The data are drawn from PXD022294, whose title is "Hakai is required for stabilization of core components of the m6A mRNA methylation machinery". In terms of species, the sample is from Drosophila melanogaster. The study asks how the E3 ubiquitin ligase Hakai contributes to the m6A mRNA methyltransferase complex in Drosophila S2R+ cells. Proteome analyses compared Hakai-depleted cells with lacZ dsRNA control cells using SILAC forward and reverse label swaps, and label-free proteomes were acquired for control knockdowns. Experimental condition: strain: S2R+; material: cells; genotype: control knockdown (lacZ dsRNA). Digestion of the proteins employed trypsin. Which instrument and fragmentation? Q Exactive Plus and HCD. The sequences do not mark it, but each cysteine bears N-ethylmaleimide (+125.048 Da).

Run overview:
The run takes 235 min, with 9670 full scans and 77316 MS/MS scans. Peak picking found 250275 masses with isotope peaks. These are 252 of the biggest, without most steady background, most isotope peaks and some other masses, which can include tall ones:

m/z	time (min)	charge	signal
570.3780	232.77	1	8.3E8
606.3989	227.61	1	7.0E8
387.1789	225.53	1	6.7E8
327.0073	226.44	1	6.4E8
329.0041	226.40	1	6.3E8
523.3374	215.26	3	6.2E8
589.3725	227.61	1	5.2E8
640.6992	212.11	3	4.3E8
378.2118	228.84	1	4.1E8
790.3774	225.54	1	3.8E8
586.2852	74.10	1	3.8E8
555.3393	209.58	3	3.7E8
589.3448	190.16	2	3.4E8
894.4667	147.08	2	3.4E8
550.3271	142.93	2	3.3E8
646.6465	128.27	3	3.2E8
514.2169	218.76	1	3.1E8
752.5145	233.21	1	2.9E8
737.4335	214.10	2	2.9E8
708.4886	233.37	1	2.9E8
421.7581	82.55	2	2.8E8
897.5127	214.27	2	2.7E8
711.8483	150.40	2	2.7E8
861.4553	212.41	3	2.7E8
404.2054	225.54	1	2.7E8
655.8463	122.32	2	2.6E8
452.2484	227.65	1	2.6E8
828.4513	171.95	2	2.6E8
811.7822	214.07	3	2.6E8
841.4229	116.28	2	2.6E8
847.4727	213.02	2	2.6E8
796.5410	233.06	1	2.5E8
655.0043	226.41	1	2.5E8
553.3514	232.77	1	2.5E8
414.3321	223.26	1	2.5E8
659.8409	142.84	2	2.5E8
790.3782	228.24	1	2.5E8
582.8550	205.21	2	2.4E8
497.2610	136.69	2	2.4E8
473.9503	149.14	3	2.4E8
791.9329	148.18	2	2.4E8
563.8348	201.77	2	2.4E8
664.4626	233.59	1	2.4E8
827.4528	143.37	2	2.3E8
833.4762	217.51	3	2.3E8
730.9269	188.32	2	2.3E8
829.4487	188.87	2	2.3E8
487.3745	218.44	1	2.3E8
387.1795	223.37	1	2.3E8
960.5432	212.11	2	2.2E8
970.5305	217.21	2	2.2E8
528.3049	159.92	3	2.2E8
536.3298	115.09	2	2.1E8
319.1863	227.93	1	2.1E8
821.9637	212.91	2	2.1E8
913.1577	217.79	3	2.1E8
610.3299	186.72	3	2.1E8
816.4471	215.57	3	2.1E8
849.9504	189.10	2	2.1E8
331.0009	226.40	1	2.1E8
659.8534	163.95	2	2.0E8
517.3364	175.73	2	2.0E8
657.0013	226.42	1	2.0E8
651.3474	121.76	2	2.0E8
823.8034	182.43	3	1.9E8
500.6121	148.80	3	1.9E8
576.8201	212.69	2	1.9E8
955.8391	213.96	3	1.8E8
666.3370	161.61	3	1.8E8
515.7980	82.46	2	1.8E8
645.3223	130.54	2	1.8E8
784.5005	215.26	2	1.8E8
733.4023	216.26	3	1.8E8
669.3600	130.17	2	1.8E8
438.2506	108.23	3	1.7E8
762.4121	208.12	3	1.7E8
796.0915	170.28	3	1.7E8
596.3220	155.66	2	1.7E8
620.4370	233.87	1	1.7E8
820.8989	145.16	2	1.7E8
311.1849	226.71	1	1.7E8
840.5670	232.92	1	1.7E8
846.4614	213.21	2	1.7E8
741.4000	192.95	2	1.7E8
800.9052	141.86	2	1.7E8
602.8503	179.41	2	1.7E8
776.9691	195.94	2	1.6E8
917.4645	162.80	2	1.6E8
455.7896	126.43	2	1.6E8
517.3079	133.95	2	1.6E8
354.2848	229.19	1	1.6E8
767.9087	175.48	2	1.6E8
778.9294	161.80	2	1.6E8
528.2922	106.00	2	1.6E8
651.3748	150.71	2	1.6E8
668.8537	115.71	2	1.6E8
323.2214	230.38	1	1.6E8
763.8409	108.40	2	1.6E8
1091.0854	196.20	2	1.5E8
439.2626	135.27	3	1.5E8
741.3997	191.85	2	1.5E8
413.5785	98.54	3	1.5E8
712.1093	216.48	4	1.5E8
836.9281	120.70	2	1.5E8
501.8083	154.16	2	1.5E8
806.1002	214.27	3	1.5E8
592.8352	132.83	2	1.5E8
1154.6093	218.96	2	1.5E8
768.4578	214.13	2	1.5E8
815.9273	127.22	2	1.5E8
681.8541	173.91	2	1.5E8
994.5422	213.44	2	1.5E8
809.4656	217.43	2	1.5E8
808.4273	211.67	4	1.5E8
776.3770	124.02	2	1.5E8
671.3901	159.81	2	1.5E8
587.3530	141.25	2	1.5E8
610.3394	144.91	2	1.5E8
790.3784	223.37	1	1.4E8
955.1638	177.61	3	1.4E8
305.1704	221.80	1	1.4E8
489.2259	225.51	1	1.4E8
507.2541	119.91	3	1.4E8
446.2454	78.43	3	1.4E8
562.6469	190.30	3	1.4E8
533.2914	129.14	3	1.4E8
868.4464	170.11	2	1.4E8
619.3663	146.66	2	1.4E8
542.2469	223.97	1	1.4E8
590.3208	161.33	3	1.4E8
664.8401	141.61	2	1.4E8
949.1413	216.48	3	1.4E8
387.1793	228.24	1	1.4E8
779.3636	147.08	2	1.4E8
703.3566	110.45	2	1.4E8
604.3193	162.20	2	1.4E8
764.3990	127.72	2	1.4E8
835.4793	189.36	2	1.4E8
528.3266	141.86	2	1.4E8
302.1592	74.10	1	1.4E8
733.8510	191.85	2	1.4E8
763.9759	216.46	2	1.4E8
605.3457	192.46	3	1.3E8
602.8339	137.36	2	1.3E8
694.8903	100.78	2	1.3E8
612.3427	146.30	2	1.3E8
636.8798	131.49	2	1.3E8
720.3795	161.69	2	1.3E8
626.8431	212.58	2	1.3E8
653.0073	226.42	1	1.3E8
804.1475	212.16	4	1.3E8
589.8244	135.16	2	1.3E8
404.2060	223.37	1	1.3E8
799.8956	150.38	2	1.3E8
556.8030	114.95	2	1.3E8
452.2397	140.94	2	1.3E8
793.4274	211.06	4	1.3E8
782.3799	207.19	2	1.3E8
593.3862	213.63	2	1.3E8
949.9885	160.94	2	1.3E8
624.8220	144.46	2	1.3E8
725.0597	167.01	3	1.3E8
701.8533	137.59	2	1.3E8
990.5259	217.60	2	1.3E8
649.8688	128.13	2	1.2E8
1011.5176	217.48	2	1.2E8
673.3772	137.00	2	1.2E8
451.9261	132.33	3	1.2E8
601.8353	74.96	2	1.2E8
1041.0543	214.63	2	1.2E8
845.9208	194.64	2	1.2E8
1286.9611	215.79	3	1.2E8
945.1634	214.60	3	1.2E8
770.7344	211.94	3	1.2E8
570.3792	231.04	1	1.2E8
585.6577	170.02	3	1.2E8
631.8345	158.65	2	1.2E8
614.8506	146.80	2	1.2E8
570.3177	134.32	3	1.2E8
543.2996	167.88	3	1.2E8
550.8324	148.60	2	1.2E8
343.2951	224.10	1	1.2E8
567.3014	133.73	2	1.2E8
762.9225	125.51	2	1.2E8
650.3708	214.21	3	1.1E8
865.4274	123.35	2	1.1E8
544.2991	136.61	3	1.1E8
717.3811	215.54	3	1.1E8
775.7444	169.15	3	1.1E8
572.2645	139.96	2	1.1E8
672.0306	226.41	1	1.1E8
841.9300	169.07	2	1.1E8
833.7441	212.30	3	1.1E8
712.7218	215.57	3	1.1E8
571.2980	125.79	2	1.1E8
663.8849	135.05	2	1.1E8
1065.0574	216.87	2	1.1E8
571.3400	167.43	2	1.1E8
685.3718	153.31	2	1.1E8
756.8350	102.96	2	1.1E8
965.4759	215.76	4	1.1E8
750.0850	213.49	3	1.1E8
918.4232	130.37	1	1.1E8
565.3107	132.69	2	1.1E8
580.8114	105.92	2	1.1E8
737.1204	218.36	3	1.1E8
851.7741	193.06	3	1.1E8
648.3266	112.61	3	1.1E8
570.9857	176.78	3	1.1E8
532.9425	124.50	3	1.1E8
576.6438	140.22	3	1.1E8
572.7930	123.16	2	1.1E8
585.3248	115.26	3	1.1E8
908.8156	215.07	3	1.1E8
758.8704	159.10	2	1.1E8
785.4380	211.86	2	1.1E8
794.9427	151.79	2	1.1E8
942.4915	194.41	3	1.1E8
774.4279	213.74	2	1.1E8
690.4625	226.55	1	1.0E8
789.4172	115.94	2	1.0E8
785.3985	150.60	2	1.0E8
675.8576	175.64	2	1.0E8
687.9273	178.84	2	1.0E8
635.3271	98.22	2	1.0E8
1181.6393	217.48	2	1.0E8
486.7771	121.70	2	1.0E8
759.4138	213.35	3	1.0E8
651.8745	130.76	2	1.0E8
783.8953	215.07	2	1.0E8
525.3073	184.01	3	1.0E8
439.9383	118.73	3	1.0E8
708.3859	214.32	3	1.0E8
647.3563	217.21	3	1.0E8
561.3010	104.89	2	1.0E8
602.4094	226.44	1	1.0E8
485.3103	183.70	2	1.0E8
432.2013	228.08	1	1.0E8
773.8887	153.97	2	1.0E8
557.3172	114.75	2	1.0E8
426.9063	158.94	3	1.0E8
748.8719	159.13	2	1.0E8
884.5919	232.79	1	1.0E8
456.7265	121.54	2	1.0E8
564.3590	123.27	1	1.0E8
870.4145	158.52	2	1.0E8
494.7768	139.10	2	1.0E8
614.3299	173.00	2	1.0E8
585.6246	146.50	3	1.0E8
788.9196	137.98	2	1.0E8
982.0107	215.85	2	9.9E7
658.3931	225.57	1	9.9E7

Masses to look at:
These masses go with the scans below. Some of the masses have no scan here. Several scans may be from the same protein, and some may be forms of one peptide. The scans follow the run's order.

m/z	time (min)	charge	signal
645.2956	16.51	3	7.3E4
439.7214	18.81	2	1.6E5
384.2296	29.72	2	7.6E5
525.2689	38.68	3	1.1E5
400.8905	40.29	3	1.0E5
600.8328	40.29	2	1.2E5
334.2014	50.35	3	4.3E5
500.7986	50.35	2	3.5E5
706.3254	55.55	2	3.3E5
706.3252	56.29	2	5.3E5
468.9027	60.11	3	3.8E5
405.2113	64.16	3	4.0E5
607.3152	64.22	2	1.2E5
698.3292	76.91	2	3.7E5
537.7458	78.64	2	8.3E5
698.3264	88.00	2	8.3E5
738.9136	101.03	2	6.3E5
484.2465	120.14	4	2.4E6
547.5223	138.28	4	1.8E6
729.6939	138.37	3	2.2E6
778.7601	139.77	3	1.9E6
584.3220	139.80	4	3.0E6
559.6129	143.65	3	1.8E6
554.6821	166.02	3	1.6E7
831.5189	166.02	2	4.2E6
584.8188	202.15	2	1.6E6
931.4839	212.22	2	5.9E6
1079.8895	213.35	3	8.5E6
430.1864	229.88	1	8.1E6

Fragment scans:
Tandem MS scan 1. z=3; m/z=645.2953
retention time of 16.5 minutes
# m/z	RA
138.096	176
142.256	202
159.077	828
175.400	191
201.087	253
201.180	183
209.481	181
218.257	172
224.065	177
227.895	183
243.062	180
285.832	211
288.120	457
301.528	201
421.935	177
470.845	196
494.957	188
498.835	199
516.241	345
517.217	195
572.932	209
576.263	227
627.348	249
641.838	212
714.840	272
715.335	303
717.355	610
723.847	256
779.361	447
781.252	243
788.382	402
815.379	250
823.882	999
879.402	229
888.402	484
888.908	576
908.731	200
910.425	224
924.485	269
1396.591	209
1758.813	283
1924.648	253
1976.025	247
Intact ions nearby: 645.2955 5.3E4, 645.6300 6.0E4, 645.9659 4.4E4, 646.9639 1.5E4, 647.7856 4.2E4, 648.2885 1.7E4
Identified fragments: [(159.077, "b2"), (201.087, "int AE"), (288.120, "b3"), (714.840, "y13-H2O++"), (715.335, "y13-NH3++"), (717.355, "y6"), (723.847, "y13++"), (779.361, "y14-H2O++"), (788.382, "y7"), (815.379, "y15-NH3++"), (823.882, "y15++"), (879.402, "y16-H2O++"), (888.402, "b9")]
Ranked matches: {"SAEAEQKSGEEANQEQAK": "fairly high"}

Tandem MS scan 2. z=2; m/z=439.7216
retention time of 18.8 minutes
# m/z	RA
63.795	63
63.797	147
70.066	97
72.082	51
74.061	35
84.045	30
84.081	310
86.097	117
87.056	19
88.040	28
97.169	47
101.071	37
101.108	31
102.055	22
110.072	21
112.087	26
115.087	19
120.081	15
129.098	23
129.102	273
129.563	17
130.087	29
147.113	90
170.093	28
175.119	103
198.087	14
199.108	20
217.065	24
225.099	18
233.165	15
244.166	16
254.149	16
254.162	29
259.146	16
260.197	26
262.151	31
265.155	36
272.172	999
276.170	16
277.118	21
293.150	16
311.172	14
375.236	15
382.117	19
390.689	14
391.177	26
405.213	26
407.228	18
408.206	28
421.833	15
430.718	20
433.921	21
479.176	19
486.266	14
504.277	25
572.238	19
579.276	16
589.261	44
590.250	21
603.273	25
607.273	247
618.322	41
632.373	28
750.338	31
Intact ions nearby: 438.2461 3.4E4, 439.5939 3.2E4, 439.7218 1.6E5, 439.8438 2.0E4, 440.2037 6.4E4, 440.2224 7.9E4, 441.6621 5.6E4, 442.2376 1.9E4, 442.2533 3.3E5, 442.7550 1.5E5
Identified fragments: [(70.066, "P immonium"), (84.045, "E-H2O immonium"), (84.081, "K-NH3 immonium"), (88.040, "D immonium"), (101.108, "a1"), (102.055, "E immonium"), (112.087, "R-NH3 immonium"), (120.081, "F immonium"), (175.119, "y1"), (254.162, "y2-H2O"), (259.146, "b2-NH3"), (272.172, "y2"), (276.170, "b2"), (277.118, "int FE"), (405.213, "b3"), (430.718, "parent-H2O++"), (479.176, "int FESD"), (579.276, "a5"), (589.261, "b5-H2O"), (590.250, "b5-NH3"), (603.273, "y5"), (607.273, "b5"), (750.338, "y6")]
Ranked matches: {"KFESDPR": "high"}

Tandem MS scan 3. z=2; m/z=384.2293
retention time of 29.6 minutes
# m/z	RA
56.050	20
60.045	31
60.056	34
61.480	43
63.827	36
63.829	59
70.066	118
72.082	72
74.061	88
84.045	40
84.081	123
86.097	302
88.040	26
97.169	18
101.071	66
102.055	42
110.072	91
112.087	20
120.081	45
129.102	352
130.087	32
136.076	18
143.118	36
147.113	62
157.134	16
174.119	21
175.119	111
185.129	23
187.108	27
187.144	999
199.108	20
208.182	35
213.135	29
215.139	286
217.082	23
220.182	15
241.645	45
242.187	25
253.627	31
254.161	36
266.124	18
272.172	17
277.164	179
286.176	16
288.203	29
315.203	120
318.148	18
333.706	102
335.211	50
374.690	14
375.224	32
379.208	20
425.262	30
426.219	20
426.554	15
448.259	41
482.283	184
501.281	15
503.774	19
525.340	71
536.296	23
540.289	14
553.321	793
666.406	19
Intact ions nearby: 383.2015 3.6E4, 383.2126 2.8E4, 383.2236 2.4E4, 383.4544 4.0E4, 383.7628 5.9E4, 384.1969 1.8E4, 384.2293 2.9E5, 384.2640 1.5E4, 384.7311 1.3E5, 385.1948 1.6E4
Identified fragments: [(74.061, "a1"), (86.097, "L/I immonium"), (110.072, "H immonium"), (112.087, "R-NH3 immonium"), (157.134, "int LA-CO"), (175.119, "y1"), (185.129, "int LA"), (187.144, "a2"), (215.139, "b2"), (241.645, "y4++"), (266.124, "int AGH"), (277.164, "y5++"), (286.176, "b3"), (288.203, "y2"), (333.706, "y6++"), (375.224, "parent-H2O++"), (379.208, "int LAGH"), (425.262, "y3"), (482.283, "y4"), (536.296, "y5-NH3"), (553.321, "y5"), (666.406, "y6")]
Ranked matches: {"TLAGHLR": "high"}

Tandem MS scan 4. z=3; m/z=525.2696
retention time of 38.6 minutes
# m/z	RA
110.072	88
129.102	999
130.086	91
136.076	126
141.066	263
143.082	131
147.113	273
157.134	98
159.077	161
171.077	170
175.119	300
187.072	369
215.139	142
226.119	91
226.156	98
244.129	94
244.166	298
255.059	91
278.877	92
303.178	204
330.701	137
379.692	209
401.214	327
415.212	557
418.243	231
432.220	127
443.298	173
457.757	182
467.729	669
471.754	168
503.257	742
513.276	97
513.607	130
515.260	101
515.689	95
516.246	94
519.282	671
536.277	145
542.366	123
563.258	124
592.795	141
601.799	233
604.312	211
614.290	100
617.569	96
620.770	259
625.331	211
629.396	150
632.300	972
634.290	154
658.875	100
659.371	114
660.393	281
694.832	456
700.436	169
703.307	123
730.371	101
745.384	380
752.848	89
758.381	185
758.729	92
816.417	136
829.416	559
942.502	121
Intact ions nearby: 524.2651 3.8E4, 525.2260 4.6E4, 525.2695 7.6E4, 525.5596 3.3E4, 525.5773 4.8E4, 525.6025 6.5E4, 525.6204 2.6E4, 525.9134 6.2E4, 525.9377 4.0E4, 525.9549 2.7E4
Identified fragments: [(175.119, "y1"), (303.178, "y2"), (379.692, "b7++"), (415.212, "b8++"), (432.220, "y3"), (471.754, "b9++"), (503.257, "y4"), (536.277, "b10++"), (614.290, "y5-H2O"), (632.300, "y5"), (745.384, "y6"), (758.381, "b7"), (816.417, "y7"), (829.416, "b8"), (942.502, "b9")]
Ranked matches: {"SKRAEDAALEAEQR": "high"}

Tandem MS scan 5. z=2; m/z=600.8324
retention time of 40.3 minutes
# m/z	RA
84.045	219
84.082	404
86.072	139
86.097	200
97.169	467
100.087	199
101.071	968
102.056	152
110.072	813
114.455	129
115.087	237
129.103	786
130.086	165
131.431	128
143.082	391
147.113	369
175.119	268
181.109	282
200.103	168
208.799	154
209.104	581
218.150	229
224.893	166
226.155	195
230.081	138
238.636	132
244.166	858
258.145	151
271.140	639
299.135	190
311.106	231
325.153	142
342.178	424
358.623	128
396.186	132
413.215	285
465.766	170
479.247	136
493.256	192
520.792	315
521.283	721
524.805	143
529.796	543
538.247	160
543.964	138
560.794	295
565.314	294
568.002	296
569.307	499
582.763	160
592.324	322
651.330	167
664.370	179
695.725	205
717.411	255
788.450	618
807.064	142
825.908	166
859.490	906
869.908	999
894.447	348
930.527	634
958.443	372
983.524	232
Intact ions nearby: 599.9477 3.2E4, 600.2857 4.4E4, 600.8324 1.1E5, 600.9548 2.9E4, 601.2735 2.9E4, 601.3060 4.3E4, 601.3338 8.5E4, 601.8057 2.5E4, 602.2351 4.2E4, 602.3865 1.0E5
Identified fragments: [(84.045, "E-H2O immonium"), (84.082, "K-NH3 immonium"), (86.097, "L/I immonium"), (101.071, "Q immonium"), (102.056, "E immonium"), (115.087, "a2"), (129.103, "y1-H2O"), (130.086, "y1-NH3"), (143.082, "b2"), (147.113, "y1"), (218.150, "y2"), (271.140, "b3"), (325.153, "b4-NH3"), (342.178, "b4"), (396.186, "b5-NH3"), (413.215, "b5"), (465.766, "y9++"), (520.792, "y10-H2O++"), (521.283, "y10-NH3++"), (529.796, "y10++"), (565.314, "y11++"), (592.324, "parent-NH3++"), (717.411, "y6"), (788.450, "y7"), (859.490, "y8"), (930.527, "y9"), (983.524, "b10")]
Ranked matches: {"AAQAAALEKEAK": "high"}

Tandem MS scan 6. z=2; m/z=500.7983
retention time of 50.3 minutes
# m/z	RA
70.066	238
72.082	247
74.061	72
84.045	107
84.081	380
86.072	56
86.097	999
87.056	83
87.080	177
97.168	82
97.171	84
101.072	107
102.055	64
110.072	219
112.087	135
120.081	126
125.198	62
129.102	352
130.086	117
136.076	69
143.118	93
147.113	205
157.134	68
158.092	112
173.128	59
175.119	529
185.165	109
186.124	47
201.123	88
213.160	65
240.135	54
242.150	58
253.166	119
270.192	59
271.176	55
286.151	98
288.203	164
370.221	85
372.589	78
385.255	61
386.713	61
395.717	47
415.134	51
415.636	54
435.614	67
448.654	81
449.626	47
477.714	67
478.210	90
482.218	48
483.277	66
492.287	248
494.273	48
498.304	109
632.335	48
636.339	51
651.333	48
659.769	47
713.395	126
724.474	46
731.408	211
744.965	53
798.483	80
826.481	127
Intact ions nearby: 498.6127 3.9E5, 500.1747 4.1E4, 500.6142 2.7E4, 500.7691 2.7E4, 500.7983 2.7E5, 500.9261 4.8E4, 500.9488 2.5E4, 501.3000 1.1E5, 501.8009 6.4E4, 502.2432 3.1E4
Identified fragments: [(72.082, "V immonium"), (84.045, "E-H2O immonium"), (86.097, "L/I immonium"), (101.072, "Q immonium"), (102.055, "E immonium"), (112.087, "R-NH3 immonium"), (158.092, "y1-NH3"), (175.119, "y1"), (253.166, "b2-NH3"), (270.192, "b2"), (271.176, "y2-NH3"), (288.203, "y2"), (492.287, "parent-NH3++"), (498.304, "b4"), (632.335, "y5"), (713.395, "b6"), (731.408, "y6"), (798.483, "a7"), (826.481, "b7")]
Ranked matches: {"LRVEQSIR": "fairly high"}

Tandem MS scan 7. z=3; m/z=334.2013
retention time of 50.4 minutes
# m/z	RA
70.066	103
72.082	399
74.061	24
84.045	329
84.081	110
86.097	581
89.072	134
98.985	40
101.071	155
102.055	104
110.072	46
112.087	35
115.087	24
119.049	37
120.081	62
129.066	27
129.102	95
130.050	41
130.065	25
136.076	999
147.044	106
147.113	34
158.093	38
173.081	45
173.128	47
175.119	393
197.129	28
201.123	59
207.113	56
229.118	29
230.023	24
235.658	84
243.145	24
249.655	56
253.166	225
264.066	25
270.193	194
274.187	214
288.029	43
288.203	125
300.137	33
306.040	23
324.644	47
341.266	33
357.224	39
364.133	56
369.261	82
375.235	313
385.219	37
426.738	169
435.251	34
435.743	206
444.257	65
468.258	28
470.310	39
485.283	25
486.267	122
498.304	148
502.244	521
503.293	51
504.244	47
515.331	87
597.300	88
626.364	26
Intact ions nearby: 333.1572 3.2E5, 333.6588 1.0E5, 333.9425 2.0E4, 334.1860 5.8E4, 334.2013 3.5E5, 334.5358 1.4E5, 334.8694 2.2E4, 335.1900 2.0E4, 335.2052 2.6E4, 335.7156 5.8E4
The same neutral mass as scan 6, at another charge and at about the same time. Shared peaks include scan 6's b2, b4, y1 and y2.
Identified fragments: [(72.082, "V immonium"), (84.045, "E-H2O immonium"), (86.097, "L/I immonium"), (101.071, "Q immonium"), (102.055, "E immonium"), (112.087, "R-NH3 immonium"), (158.093, "y1-NH3"), (173.128, "int SI-CO"), (175.119, "y1"), (201.123, "int SI"), (229.118, "int VE"), (243.145, "y4-H2O++"), (249.655, "b4++"), (253.166, "b2-NH3"), (270.193, "b2"), (288.203, "y2"), (341.266, "a3"), (357.224, "y3-H2O"), (369.261, "b3"), (375.235, "y3"), (385.219, "int RVE"), (435.251, "y7-H2O++"), (435.743, "y7-NH3++"), (444.257, "y7++"), (470.310, "a4"), (485.283, "y4-H2O"), (486.267, "y4-NH3"), (498.304, "b4"), (503.293, "y4"), (626.364, "b5")]
Ranked matches: {"LRVEQSIR": "high"}

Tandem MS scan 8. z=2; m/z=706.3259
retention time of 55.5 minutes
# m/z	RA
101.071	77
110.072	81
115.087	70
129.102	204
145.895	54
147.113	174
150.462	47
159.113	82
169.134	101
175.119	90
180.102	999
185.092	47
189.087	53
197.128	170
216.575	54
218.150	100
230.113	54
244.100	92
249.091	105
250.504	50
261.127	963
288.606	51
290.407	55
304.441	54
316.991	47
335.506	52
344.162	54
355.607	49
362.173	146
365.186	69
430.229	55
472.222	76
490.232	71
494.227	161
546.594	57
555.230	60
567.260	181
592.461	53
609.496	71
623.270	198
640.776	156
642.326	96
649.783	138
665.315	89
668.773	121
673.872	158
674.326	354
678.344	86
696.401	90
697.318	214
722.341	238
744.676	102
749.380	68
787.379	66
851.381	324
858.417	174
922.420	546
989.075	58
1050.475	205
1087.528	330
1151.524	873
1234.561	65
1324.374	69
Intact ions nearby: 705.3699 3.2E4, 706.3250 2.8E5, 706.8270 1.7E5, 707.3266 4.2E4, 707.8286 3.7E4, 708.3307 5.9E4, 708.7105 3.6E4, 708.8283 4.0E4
Identified fragments: [(101.071, "Q immonium"), (129.102, "y1-H2O"), (147.113, "y1"), (197.128, "b2-CH4SO"), (218.150, "y2"), (230.113, "int TQ"), (249.091, "int M(ox)T"), (261.127, "b2"), (344.162, "b3-H2O"), (362.173, "b3"), (365.186, "y3"), (430.229, "y4-CH4SO"), (472.222, "b4-H2O"), (490.232, "b4"), (494.227, "y4"), (567.260, "y10-H2O++"), (623.270, "y5"), (640.776, "y11-H2O++"), (649.783, "y11++"), (674.326, "parent-CH4SO++"), (697.318, "parent-H2O++"), (722.341, "y6"), (787.379, "y7-CH4SO"), (851.381, "y7"), (858.417, "y8-CH4SO"), (922.420, "y8"), (1050.475, "y9"), (1087.528, "y10-CH4SO"), (1151.524, "y10"), (1234.561, "y11-CH4SO")]
Ranked matches: {"IM(ox)TQAEVEEM(ox)AK": "high"}

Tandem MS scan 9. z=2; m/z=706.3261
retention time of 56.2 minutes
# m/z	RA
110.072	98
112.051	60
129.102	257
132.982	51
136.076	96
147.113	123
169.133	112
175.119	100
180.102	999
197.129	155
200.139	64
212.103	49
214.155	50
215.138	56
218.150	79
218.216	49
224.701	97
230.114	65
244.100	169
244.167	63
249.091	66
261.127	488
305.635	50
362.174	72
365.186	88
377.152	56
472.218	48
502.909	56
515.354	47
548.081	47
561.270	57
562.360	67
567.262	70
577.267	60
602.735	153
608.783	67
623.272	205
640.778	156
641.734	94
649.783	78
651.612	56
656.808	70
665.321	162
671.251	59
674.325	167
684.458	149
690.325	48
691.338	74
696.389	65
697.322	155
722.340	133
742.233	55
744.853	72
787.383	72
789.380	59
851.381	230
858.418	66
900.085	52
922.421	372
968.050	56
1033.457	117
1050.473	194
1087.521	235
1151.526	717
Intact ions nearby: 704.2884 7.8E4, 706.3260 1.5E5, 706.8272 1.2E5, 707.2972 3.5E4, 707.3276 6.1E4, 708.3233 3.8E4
The same precursor as scan 8. Shared peaks include scan 8's y3, y5, y6, y7, y8, y9, y10 and y11++.
Identified fragments: [(129.102, "y1-H2O"), (147.113, "y1"), (197.129, "b2-CH4SO"), (200.139, "y2-H2O"), (212.103, "int TQ-H2O"), (218.150, "y2"), (230.114, "int TQ"), (249.091, "int M(ox)T"), (261.127, "b2"), (362.174, "b3"), (365.186, "y3"), (377.152, "int M(ox)TQ"), (472.218, "b4-H2O"), (561.270, "b5"), (567.262, "y10-H2O++"), (623.272, "y5"), (640.778, "y11-H2O++"), (649.783, "y11++"), (674.325, "parent-CH4SO++"), (697.322, "parent-H2O++"), (722.340, "y6"), (787.383, "y7-CH4SO"), (789.380, "b7"), (851.381, "y7"), (858.418, "y8-CH4SO"), (922.421, "y8"), (1033.457, "y9-NH3"), (1050.473, "y9"), (1087.521, "y10-CH4SO"), (1151.526, "y10")]
Ranked matches: {"IM(ox)TQAEVEEM(ox)AK": "high"}

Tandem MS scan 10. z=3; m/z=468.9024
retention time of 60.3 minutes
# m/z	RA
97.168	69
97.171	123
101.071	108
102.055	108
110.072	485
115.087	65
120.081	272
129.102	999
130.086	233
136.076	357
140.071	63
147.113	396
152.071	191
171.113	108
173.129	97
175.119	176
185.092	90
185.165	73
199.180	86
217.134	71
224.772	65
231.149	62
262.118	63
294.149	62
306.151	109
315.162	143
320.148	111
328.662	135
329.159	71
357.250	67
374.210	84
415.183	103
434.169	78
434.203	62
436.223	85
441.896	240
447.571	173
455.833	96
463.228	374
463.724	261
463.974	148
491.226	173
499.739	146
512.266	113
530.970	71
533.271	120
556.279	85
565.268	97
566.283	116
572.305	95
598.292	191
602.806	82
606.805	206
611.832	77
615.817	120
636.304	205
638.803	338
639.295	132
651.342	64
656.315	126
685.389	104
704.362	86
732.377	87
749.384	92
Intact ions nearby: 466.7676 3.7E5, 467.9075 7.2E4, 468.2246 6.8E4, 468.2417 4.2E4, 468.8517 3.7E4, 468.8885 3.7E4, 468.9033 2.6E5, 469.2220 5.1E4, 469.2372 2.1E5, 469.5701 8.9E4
Identified fragments: [(102.055, "E immonium"), (110.072, "H immonium"), (120.081, "F immonium"), (129.102, "y1-H2O"), (130.086, "y1-NH3"), (147.113, "y1"), (294.149, "y2"), (320.148, "b5-NH3++"), (328.662, "b5++"), (434.203, "b7-NH3++"), (447.571, "parent-CH4SO+++"), (463.228, "parent-NH3+++"), (491.226, "b8-NH3++"), (499.739, "b8++"), (533.271, "y9-CH4SO++"), (556.279, "b9++"), (565.268, "y9++"), (572.305, "y5-CH4SO"), (606.805, "y10-CH4SO++"), (636.304, "y5"), (638.803, "y10++"), (639.295, "b5-NH3"), (656.315, "b5"), (685.389, "y6-CH4SO"), (749.384, "y6")]
Ranked matches: {"KFNEHIDNLM(ox)K": "high"}

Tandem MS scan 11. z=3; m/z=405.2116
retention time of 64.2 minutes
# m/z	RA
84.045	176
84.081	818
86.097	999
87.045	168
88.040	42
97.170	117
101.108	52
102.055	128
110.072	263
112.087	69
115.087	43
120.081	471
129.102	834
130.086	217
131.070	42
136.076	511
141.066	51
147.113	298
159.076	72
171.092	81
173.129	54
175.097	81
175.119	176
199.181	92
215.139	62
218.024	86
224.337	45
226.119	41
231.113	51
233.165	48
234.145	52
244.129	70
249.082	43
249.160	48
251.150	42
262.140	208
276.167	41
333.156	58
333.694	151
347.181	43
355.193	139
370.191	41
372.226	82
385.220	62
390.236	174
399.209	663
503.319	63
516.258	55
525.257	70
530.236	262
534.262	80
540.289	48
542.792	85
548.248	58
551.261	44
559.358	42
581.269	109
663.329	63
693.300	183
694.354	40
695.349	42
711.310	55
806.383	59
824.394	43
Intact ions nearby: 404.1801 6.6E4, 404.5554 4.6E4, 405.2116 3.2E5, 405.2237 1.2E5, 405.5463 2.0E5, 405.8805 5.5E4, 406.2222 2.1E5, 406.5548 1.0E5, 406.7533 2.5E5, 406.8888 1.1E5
Identified fragments: [(84.045, "E-H2O immonium"), (84.081, "K-NH3 immonium"), (86.097, "L/I immonium"), (88.040, "D immonium"), (101.108, "K immonium"), (102.055, "a1"), (112.087, "R-NH3 immonium"), (120.081, "F immonium"), (129.102, "y1-H2O"), (130.086, "y1-NH3"), (136.076, "Y immonium"), (147.113, "y1"), (244.129, "y2-H2O"), (262.140, "y2"), (333.694, "y5++"), (372.226, "y3-H2O"), (390.236, "y3"), (399.209, "parent-H2O+++"), (503.319, "y4"), (525.257, "b8-H2O++"), (530.236, "b4-H2O"), (534.262, "b8++"), (542.792, "y8++"), (548.248, "b4"), (693.300, "b5-H2O"), (711.310, "b5"), (806.383, "b6-H2O"), (824.394, "b6")]
Ranked matches: {"EFRDYIKDK": "high"}

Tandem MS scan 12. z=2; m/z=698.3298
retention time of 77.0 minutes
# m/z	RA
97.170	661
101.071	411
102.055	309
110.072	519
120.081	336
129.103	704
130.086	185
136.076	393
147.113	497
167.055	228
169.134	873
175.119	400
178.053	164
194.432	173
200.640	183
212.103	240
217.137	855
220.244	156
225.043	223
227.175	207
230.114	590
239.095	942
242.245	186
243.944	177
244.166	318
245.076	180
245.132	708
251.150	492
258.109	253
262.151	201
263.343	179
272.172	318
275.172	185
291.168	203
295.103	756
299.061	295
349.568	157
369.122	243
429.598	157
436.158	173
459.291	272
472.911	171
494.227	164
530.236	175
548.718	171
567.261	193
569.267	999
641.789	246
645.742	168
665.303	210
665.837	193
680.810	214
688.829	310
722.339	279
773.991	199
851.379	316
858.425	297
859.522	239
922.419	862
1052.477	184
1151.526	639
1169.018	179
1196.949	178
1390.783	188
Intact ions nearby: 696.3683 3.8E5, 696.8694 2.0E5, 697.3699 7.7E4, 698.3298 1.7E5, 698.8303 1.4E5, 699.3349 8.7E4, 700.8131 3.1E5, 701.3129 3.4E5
Compared with scan 8, this peptide measures about 15.99 Da lighter. The peaks in common include that scan's y1, y4, y6, y7, y8 and y10. Shifted by that mass, divided by the ion's charge: that scan's b2 to 245.132, y11++ to 641.789.
Identified fragments: [(101.071, "Q immonium"), (102.055, "E immonium"), (129.103, "y1-H2O"), (130.086, "y1-NH3"), (147.113, "y1"), (217.137, "a2"), (245.132, "b2"), (494.227, "y4"), (567.261, "y10-H2O++"), (641.789, "y11++"), (722.339, "y6"), (851.379, "y7"), (858.425, "y8-CH4SO"), (922.419, "y8"), (1151.526, "y10")]
Ranked matches: {"IMTQAEVEEM(ox)AK": "high"}

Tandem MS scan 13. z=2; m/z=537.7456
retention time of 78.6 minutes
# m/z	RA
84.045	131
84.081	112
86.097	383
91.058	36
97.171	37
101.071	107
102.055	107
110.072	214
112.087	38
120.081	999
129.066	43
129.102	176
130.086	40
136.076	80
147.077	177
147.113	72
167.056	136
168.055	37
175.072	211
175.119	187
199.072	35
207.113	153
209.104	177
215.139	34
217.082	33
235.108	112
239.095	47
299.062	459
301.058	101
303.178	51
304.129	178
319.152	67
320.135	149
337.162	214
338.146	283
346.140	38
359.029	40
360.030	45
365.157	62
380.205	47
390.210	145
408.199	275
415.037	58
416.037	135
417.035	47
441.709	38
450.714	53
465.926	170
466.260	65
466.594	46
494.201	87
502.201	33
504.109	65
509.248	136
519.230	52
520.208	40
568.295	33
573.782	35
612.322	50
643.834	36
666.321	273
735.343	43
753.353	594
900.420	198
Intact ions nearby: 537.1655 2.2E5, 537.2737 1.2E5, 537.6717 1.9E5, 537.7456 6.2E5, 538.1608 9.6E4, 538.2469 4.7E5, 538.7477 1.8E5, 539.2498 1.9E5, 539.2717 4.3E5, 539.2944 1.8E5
Identified fragments: [(84.045, "E-H2O immonium"), (101.071, "Q immonium"), (102.055, "E immonium"), (112.087, "R-NH3 immonium"), (120.081, "F immonium"), (147.077, "a2"), (175.072, "b2"), (175.119, "y1"), (303.178, "y2"), (304.129, "b3-H2O"), (390.210, "y3"), (441.709, "y7-H2O++"), (450.714, "y7++"), (520.208, "b5-H2O"), (666.321, "y5"), (735.343, "y6-H2O"), (753.353, "y6"), (900.420, "y7")]
Ranked matches: {"SSFSEFSQR": "high"}

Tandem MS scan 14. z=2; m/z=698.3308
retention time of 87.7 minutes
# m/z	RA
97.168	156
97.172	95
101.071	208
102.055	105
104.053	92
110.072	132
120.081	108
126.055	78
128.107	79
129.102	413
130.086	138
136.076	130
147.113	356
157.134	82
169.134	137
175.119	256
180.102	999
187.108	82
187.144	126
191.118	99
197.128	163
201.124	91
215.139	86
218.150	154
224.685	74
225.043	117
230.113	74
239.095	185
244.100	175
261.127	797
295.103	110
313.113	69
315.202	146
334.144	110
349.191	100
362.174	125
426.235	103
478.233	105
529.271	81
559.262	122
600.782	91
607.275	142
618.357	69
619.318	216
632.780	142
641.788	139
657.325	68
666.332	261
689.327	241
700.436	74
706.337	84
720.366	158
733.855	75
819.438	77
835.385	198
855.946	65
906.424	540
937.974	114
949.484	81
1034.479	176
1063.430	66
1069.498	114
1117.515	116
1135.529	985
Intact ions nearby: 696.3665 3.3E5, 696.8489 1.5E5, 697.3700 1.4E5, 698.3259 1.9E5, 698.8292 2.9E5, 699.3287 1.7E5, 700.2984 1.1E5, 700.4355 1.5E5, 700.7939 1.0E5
Relative to scan 8, the neutral mass is about 15.99 Da lighter. Recurring here: that scan's b2, b3, y1 and y2. Moved by the same mass: that scan's y3 to 349.191, y4 to 478.233, y5 to 607.275, y7 to 835.385, y8 to 906.424.
Identified fragments: [(101.071, "Q immonium"), (102.055, "E immonium"), (104.053, "M immonium"), (129.102, "y1-H2O"), (130.086, "y1-NH3"), (147.113, "y1"), (197.128, "b2-CH4SO"), (201.124, "y2-NH3"), (218.150, "y2"), (230.113, "int TQ"), (261.127, "b2"), (349.191, "y3"), (362.174, "b3"), (426.235, "b4-CH4SO"), (478.233, "y4"), (559.262, "y10-H2O++"), (607.275, "y5"), (632.780, "y11-H2O++"), (641.788, "y11++"), (666.332, "parent-CH4SO++"), (689.327, "parent-H2O++"), (835.385, "y7"), (906.424, "y8"), (1034.479, "y9"), (1117.515, "y10-H2O"), (1135.529, "y10")]
Ranked matches: {"IM(ox)TQAEVEEMAK": "high"}

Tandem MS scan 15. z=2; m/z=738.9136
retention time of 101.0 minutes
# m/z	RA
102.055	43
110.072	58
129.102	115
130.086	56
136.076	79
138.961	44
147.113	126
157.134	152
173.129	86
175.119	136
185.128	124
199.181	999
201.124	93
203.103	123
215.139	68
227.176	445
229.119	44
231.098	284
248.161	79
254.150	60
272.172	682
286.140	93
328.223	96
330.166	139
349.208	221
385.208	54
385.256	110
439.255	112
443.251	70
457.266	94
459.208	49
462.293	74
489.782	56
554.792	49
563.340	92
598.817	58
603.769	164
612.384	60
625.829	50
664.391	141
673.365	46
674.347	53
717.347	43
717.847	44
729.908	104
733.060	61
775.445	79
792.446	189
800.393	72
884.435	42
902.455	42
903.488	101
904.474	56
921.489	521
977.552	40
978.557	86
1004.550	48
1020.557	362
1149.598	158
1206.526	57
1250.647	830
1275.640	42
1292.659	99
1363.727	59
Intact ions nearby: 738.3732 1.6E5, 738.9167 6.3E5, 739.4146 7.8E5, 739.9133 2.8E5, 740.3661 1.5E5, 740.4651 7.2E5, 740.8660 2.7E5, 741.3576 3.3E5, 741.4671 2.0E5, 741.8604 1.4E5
Identified fragments: [(102.055, "E immonium"), (129.102, "y1-H2O"), (130.086, "y1-NH3"), (147.113, "y1"), (199.181, "a2"), (201.124, "int EV-CO"), (203.103, "int TT"), (215.139, "int IT"), (227.176, "b2"), (229.119, "int EV"), (231.098, "int TE"), (248.161, "y2"), (328.223, "b3"), (330.166, "int TEV"), (349.208, "y3"), (439.255, "b4-H2O"), (443.251, "int ITEV"), (457.266, "b4"), (459.208, "int TEVE"), (462.293, "y4"), (563.340, "y5"), (625.829, "y11++"), (664.391, "y6"), (673.365, "y12-H2O++"), (729.908, "parent-H2O++"), (792.446, "y7"), (921.489, "y8"), (1020.557, "y9"), (1149.598, "y10"), (1250.647, "y11"), (1363.727, "y12")]
Ranked matches: {"IITEVEQTTITTK": "high"}
Likely co-fragmented peptide: AISSNTQYQVIPR [z=2] - y1 175.119, b2 185.128, y2 272.172, y3 385.256, y5 612.384, y6 775.445, y8 1004.550, y11 1292.659

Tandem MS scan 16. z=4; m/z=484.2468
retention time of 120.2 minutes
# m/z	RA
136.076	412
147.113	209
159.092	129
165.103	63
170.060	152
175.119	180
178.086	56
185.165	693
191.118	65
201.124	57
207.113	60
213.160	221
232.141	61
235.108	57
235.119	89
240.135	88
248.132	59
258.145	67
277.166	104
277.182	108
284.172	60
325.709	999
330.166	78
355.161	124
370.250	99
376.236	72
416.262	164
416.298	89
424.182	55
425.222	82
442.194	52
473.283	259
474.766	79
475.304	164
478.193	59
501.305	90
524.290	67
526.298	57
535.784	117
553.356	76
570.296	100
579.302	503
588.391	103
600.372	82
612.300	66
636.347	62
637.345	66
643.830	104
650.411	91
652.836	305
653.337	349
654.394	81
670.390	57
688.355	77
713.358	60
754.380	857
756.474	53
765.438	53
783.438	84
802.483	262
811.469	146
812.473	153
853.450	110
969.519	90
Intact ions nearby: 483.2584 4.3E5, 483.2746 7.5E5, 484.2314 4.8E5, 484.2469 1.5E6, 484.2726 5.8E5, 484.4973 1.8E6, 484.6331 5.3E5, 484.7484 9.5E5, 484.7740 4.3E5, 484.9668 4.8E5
Identified fragments: [(147.113, "y1"), (159.092, "W immonium"), (178.086, "b3-H2O++"), (240.135, "b2-H2O"), (258.145, "b2"), (284.172, "y2"), (355.161, "b3-H2O"), (526.298, "y4"), (535.784, "y8++"), (570.296, "y9-H2O++"), (579.302, "y9++"), (612.300, "b6-H2O"), (643.830, "y10-H2O++"), (652.836, "y10++"), (654.394, "y5"), (688.355, "y11++"), (783.438, "y6"), (969.519, "y7")]
Ranked matches: {"EKDVSAFSTWEKELHK": "high"}
Likely co-fragmented peptide: LVTEVFMK [z=2] - b2 213.160, y3 425.222, y4 524.290, y5 653.337, y6 754.380, y7 853.450

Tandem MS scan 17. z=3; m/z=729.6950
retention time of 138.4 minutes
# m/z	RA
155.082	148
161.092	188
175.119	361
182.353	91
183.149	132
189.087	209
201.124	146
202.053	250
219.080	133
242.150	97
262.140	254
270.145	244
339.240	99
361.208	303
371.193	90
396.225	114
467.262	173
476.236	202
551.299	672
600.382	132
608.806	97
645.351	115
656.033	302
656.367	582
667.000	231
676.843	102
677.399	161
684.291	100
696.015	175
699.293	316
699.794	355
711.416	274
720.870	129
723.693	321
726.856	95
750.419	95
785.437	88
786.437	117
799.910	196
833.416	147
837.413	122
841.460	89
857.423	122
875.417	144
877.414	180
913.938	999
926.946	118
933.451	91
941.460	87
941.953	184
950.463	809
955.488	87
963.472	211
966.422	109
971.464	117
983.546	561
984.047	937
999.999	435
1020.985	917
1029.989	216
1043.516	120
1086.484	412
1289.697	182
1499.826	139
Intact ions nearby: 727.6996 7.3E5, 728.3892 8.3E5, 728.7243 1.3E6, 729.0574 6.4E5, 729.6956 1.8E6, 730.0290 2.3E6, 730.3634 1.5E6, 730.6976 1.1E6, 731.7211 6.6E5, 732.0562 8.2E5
Identified fragments: [(161.092, "a2"), (189.087, "b2"), (262.140, "y2"), (270.145, "b3-H2O"), (361.208, "y3"), (476.236, "y4"), (551.299, "y9++"), (667.000, "y16+++"), (696.015, "y17+++"), (723.693, "parent-H2O+++"), (799.910, "y13++"), (857.423, "y14++"), (875.417, "y7"), (913.938, "b15++"), (941.460, "y15-H2O++"), (941.953, "y15-NH3++"), (950.463, "y15++"), (963.472, "b16++"), (971.464, "b8"), (999.999, "y16++"), (1020.985, "b17++"), (1043.516, "y17++"), (1086.484, "b9")]
Ranked matches: {"TSVWDRPEDLLNREDVDK": "high"}

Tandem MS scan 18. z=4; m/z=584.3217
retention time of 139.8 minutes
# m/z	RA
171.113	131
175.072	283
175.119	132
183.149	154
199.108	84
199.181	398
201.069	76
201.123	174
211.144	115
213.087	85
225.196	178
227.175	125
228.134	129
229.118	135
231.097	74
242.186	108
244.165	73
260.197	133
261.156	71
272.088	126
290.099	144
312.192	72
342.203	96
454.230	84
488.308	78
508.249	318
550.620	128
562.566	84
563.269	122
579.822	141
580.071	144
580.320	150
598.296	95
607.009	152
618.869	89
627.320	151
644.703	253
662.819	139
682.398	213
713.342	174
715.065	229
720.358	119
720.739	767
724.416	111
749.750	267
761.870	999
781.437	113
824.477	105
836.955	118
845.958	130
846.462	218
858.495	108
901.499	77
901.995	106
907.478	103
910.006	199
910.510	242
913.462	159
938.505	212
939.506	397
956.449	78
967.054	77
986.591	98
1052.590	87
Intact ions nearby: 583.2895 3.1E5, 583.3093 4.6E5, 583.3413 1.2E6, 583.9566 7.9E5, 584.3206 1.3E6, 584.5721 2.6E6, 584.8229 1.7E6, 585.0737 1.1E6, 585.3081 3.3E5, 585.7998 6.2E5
Identified fragments: [(175.072, "b2"), (242.186, "y2-H2O"), (260.197, "y2"), (272.088, "b3-H2O"), (290.099, "b3"), (342.203, "int DLI"), (488.308, "y4"), (562.566, "y19++++"), (579.822, "parent-H2O++++"), (580.071, "parent-NH3++++"), (580.320, "parent-NH3++++ isotope"), (607.009, "y15+++"), (618.869, "y10++"), (644.703, "y16+++"), (682.398, "y17+++"), (720.739, "y18+++"), (724.416, "y12++"), (749.750, "y19+++"), (781.437, "y13++"), (836.955, "y14-H2O++"), (845.958, "y14++"), (846.462, "y14++ isotope"), (858.495, "y7"), (901.499, "y15-NH3++"), (901.995, "y15-NH3++ isotope"), (910.006, "y15++"), (910.510, "y15++ isotope"), (986.591, "y8")]
Ranked matches: {"SSDLIKENPNHLKEIQDILK": "high"}

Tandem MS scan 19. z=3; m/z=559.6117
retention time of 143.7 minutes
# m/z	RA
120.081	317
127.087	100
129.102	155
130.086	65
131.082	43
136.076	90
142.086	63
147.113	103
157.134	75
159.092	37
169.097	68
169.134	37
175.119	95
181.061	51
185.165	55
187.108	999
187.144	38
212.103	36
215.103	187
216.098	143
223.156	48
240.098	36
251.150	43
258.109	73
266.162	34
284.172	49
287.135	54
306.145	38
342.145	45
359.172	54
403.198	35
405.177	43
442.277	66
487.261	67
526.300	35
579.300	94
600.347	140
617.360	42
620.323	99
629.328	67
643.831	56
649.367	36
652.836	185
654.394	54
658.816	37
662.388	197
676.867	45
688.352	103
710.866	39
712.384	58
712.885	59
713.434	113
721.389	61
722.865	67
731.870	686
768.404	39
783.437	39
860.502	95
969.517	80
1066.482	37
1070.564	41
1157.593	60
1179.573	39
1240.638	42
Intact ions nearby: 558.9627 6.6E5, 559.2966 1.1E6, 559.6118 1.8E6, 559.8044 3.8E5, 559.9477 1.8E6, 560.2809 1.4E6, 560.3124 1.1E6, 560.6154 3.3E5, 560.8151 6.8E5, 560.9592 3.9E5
Relative to scan 16, the neutral mass is about 257.14 Da lighter. Shared peaks include that scan's y2, y4, y5, y6, y7, y9++, y10++ and y11++.
Identified fragments: [(120.081, "F immonium"), (129.102, "y1-H2O"), (130.086, "y1-NH3"), (147.113, "y1"), (159.092, "W immonium"), (187.108, "a2"), (215.103, "b2"), (223.156, "int LH-CO"), (251.150, "int LH"), (266.162, "y2-H2O"), (284.172, "y2"), (306.145, "int SAF"), (526.300, "y4"), (579.300, "y9++"), (643.831, "y10-H2O++"), (652.836, "y10++"), (654.394, "y5"), (688.352, "y11++"), (722.865, "y12-H2O++"), (731.870, "y12++"), (783.437, "y6"), (969.517, "y7"), (1070.564, "y8"), (1157.593, "y9")]
Ranked matches: {"DVSAFSTWEKELHK": "high"}

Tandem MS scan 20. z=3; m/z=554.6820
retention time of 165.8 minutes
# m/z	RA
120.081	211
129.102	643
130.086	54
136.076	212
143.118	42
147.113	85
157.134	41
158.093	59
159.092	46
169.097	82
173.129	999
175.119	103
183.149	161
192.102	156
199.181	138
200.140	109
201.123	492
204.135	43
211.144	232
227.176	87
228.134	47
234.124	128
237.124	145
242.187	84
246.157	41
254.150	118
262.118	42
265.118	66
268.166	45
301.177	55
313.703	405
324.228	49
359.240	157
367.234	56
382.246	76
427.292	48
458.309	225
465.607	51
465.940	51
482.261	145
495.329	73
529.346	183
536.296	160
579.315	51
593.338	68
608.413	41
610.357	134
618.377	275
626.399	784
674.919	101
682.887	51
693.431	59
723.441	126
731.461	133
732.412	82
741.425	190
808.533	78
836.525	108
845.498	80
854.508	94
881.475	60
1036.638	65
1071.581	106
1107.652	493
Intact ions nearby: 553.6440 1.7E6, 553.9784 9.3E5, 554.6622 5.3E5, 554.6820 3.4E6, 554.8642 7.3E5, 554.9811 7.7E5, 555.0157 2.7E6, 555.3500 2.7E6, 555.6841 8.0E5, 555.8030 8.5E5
Identified fragments: [(158.093, "y1-NH3"), (169.097, "int PA"), (173.129, "a2"), (175.119, "y1"), (199.181, "int LI-CO"), (201.123, "b2"), (227.176, "int LI"), (242.187, "int IK"), (246.157, "y2"), (254.150, "int PGV"), (268.166, "int PAV"), (313.703, "y6++"), (359.240, "y3"), (367.234, "int PGVI"), (382.246, "int KPGV"), (427.292, "b4"), (458.309, "y4"), (482.261, "int PGVID"), (529.346, "y5"), (579.315, "int PGVIDP"), (618.377, "y12++"), (626.399, "y6"), (674.919, "y13++"), (731.461, "y14++"), (741.425, "y7"), (808.533, "b8"), (854.508, "y8"), (1036.638, "b10"), (1107.652, "y11")]
Ranked matches: {"SLIIKPGVIDPAVIAR": "high"}

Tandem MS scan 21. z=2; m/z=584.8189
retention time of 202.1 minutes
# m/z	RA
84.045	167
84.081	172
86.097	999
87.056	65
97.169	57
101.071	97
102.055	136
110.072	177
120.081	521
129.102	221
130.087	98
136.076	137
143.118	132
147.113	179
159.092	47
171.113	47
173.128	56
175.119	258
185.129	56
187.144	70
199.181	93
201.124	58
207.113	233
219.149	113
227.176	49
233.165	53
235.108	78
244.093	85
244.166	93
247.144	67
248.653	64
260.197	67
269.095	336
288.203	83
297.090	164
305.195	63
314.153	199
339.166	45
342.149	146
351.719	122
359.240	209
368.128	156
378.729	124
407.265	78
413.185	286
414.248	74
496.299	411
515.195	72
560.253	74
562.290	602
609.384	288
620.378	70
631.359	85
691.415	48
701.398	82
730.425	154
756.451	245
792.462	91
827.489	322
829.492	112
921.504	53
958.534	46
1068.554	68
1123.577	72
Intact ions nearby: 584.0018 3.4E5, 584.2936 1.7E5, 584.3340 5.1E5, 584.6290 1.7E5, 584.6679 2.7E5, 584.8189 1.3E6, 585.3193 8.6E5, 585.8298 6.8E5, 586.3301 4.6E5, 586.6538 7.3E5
Identified fragments: [(86.097, "L/I immonium"), (110.072, "H immonium"), (120.081, "F immonium"), (175.119, "y1"), (185.129, "int IA"), (248.653, "y4++"), (288.203, "y2"), (305.195, "y5++"), (314.153, "a2"), (342.149, "b2"), (359.240, "y3"), (378.729, "y6++"), (413.185, "b3"), (414.248, "y7++"), (496.299, "y4"), (560.253, "b4"), (609.384, "y5"), (756.451, "y6"), (827.489, "y7")]
Ranked matches: {"CIAFLHALR": "high"}
Likely co-fragmented peptide: VFLRDVVETANVFIK [z=3] - y1 147.113, b2 247.144, y2 260.197, y3 407.265, y5 620.378, b5 631.359, y6 691.415, b6 730.425, y7 792.462, b7 829.492, y8 921.504, b8 958.534

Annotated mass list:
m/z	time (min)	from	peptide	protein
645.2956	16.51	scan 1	SAEAEQKSGEEANQEQAK	Uncharacterized protein, isoform C (A0A0B4KFB8)
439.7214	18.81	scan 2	KFESDPR	Uncharacterized protein, isoform C (A0A0B4KFB8)
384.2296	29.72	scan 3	TLAGHLR	Uncharacterized protein, isoform C (A0A0B4KFB8)
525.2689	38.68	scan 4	SKRAEDAALEAEQR	Uncharacterized protein, isoform C (A0A0B4KFB8)
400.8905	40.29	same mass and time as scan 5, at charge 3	AAQAAALEKEAK	Uncharacterized protein, isoform C (A0A0B4KFB8)
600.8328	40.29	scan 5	AAQAAALEKEAK	Uncharacterized protein, isoform C (A0A0B4KFB8)
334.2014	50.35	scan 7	LRVEQSIR	Uncharacterized protein, isoform C (A0A0B4KFB8)
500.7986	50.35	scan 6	LRVEQSIR	Uncharacterized protein, isoform C (A0A0B4KFB8)
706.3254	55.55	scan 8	IM(ox)TQAEVEEM(ox)AK	Uncharacterized protein, isoform C (A0A0B4KFB8)
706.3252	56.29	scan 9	IM(ox)TQAEVEEM(ox)AK	Uncharacterized protein, isoform C (A0A0B4KFB8)
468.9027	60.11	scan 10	KFNEHIDNLM(ox)K	Uncharacterized protein, isoform C (A0A0B4KFB8)
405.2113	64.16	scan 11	EFRDYIKDK	Uncharacterized protein, isoform C (A0A0B4KFB8)
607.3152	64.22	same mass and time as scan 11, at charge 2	EFRDYIKDK	Uncharacterized protein, isoform C (A0A0B4KFB8)
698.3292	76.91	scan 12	IMTQAEVEEM(ox)AK	Uncharacterized protein, isoform C (A0A0B4KFB8)
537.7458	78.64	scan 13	SSFSEFSQR	Uncharacterized protein, isoform C (A0A0B4KFB8)
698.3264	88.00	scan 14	IM(ox)TQAEVEEMAK	Uncharacterized protein, isoform C (A0A0B4KFB8)
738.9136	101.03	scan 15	IITEVEQTTITTK	eIF2Bdelta
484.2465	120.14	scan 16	EKDVSAFSTWEKELHK	Uncharacterized protein, isoform C (A0A0B4KFB8)
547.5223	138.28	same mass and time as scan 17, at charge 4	TSVWDRPEDLLNREDVDK	Uncharacterized protein, isoform C (A0A0B4KFB8)
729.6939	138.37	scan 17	TSVWDRPEDLLNREDVDK	Uncharacterized protein, isoform C (A0A0B4KFB8)
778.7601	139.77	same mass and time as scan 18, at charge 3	SSDLIKENPNHLKEIQDILK	Uncharacterized protein, isoform C (A0A0B4KFB8)
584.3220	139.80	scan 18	SSDLIKENPNHLKEIQDILK	Uncharacterized protein, isoform C (A0A0B4KFB8)
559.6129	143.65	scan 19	DVSAFSTWEKELHK	Uncharacterized protein, isoform C (A0A0B4KFB8)
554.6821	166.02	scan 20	SLIIKPGVIDPAVIAR	Uncharacterized protein, isoform C (A0A0B4KFB8)
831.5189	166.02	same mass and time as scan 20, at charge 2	SLIIKPGVIDPAVIAR	Uncharacterized protein, isoform C (A0A0B4KFB8)
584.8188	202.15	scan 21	CIAFLHALR	eIF2Bdelta
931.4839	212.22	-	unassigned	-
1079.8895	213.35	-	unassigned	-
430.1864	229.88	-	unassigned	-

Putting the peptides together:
- Scans 1, 2, 3, 4, 5, 6, 7, 8, 9, 10, 11, 12, 13, 14, 16, 17, 18, 19 and 20: 15 peptides of Uncharacterized protein, isoform C (CG31367, A0A0B4KFB8). These scans cover residues 149-160, 278-293, 393-404, 462-479, 495-512, 561-574, 597-612, 670-678, 746-752, 891-898, 907-913, 973-983, 1029-1037 and 1059-1078 of its 1123 residues.
- Scans 15 and 21: 2 peptides of Translation initiation factor eIF2B subunit delta (eIF2Bdelta, Q9W1Q8). These scans cover residues 108-120 and 330-338 of its 626 residues.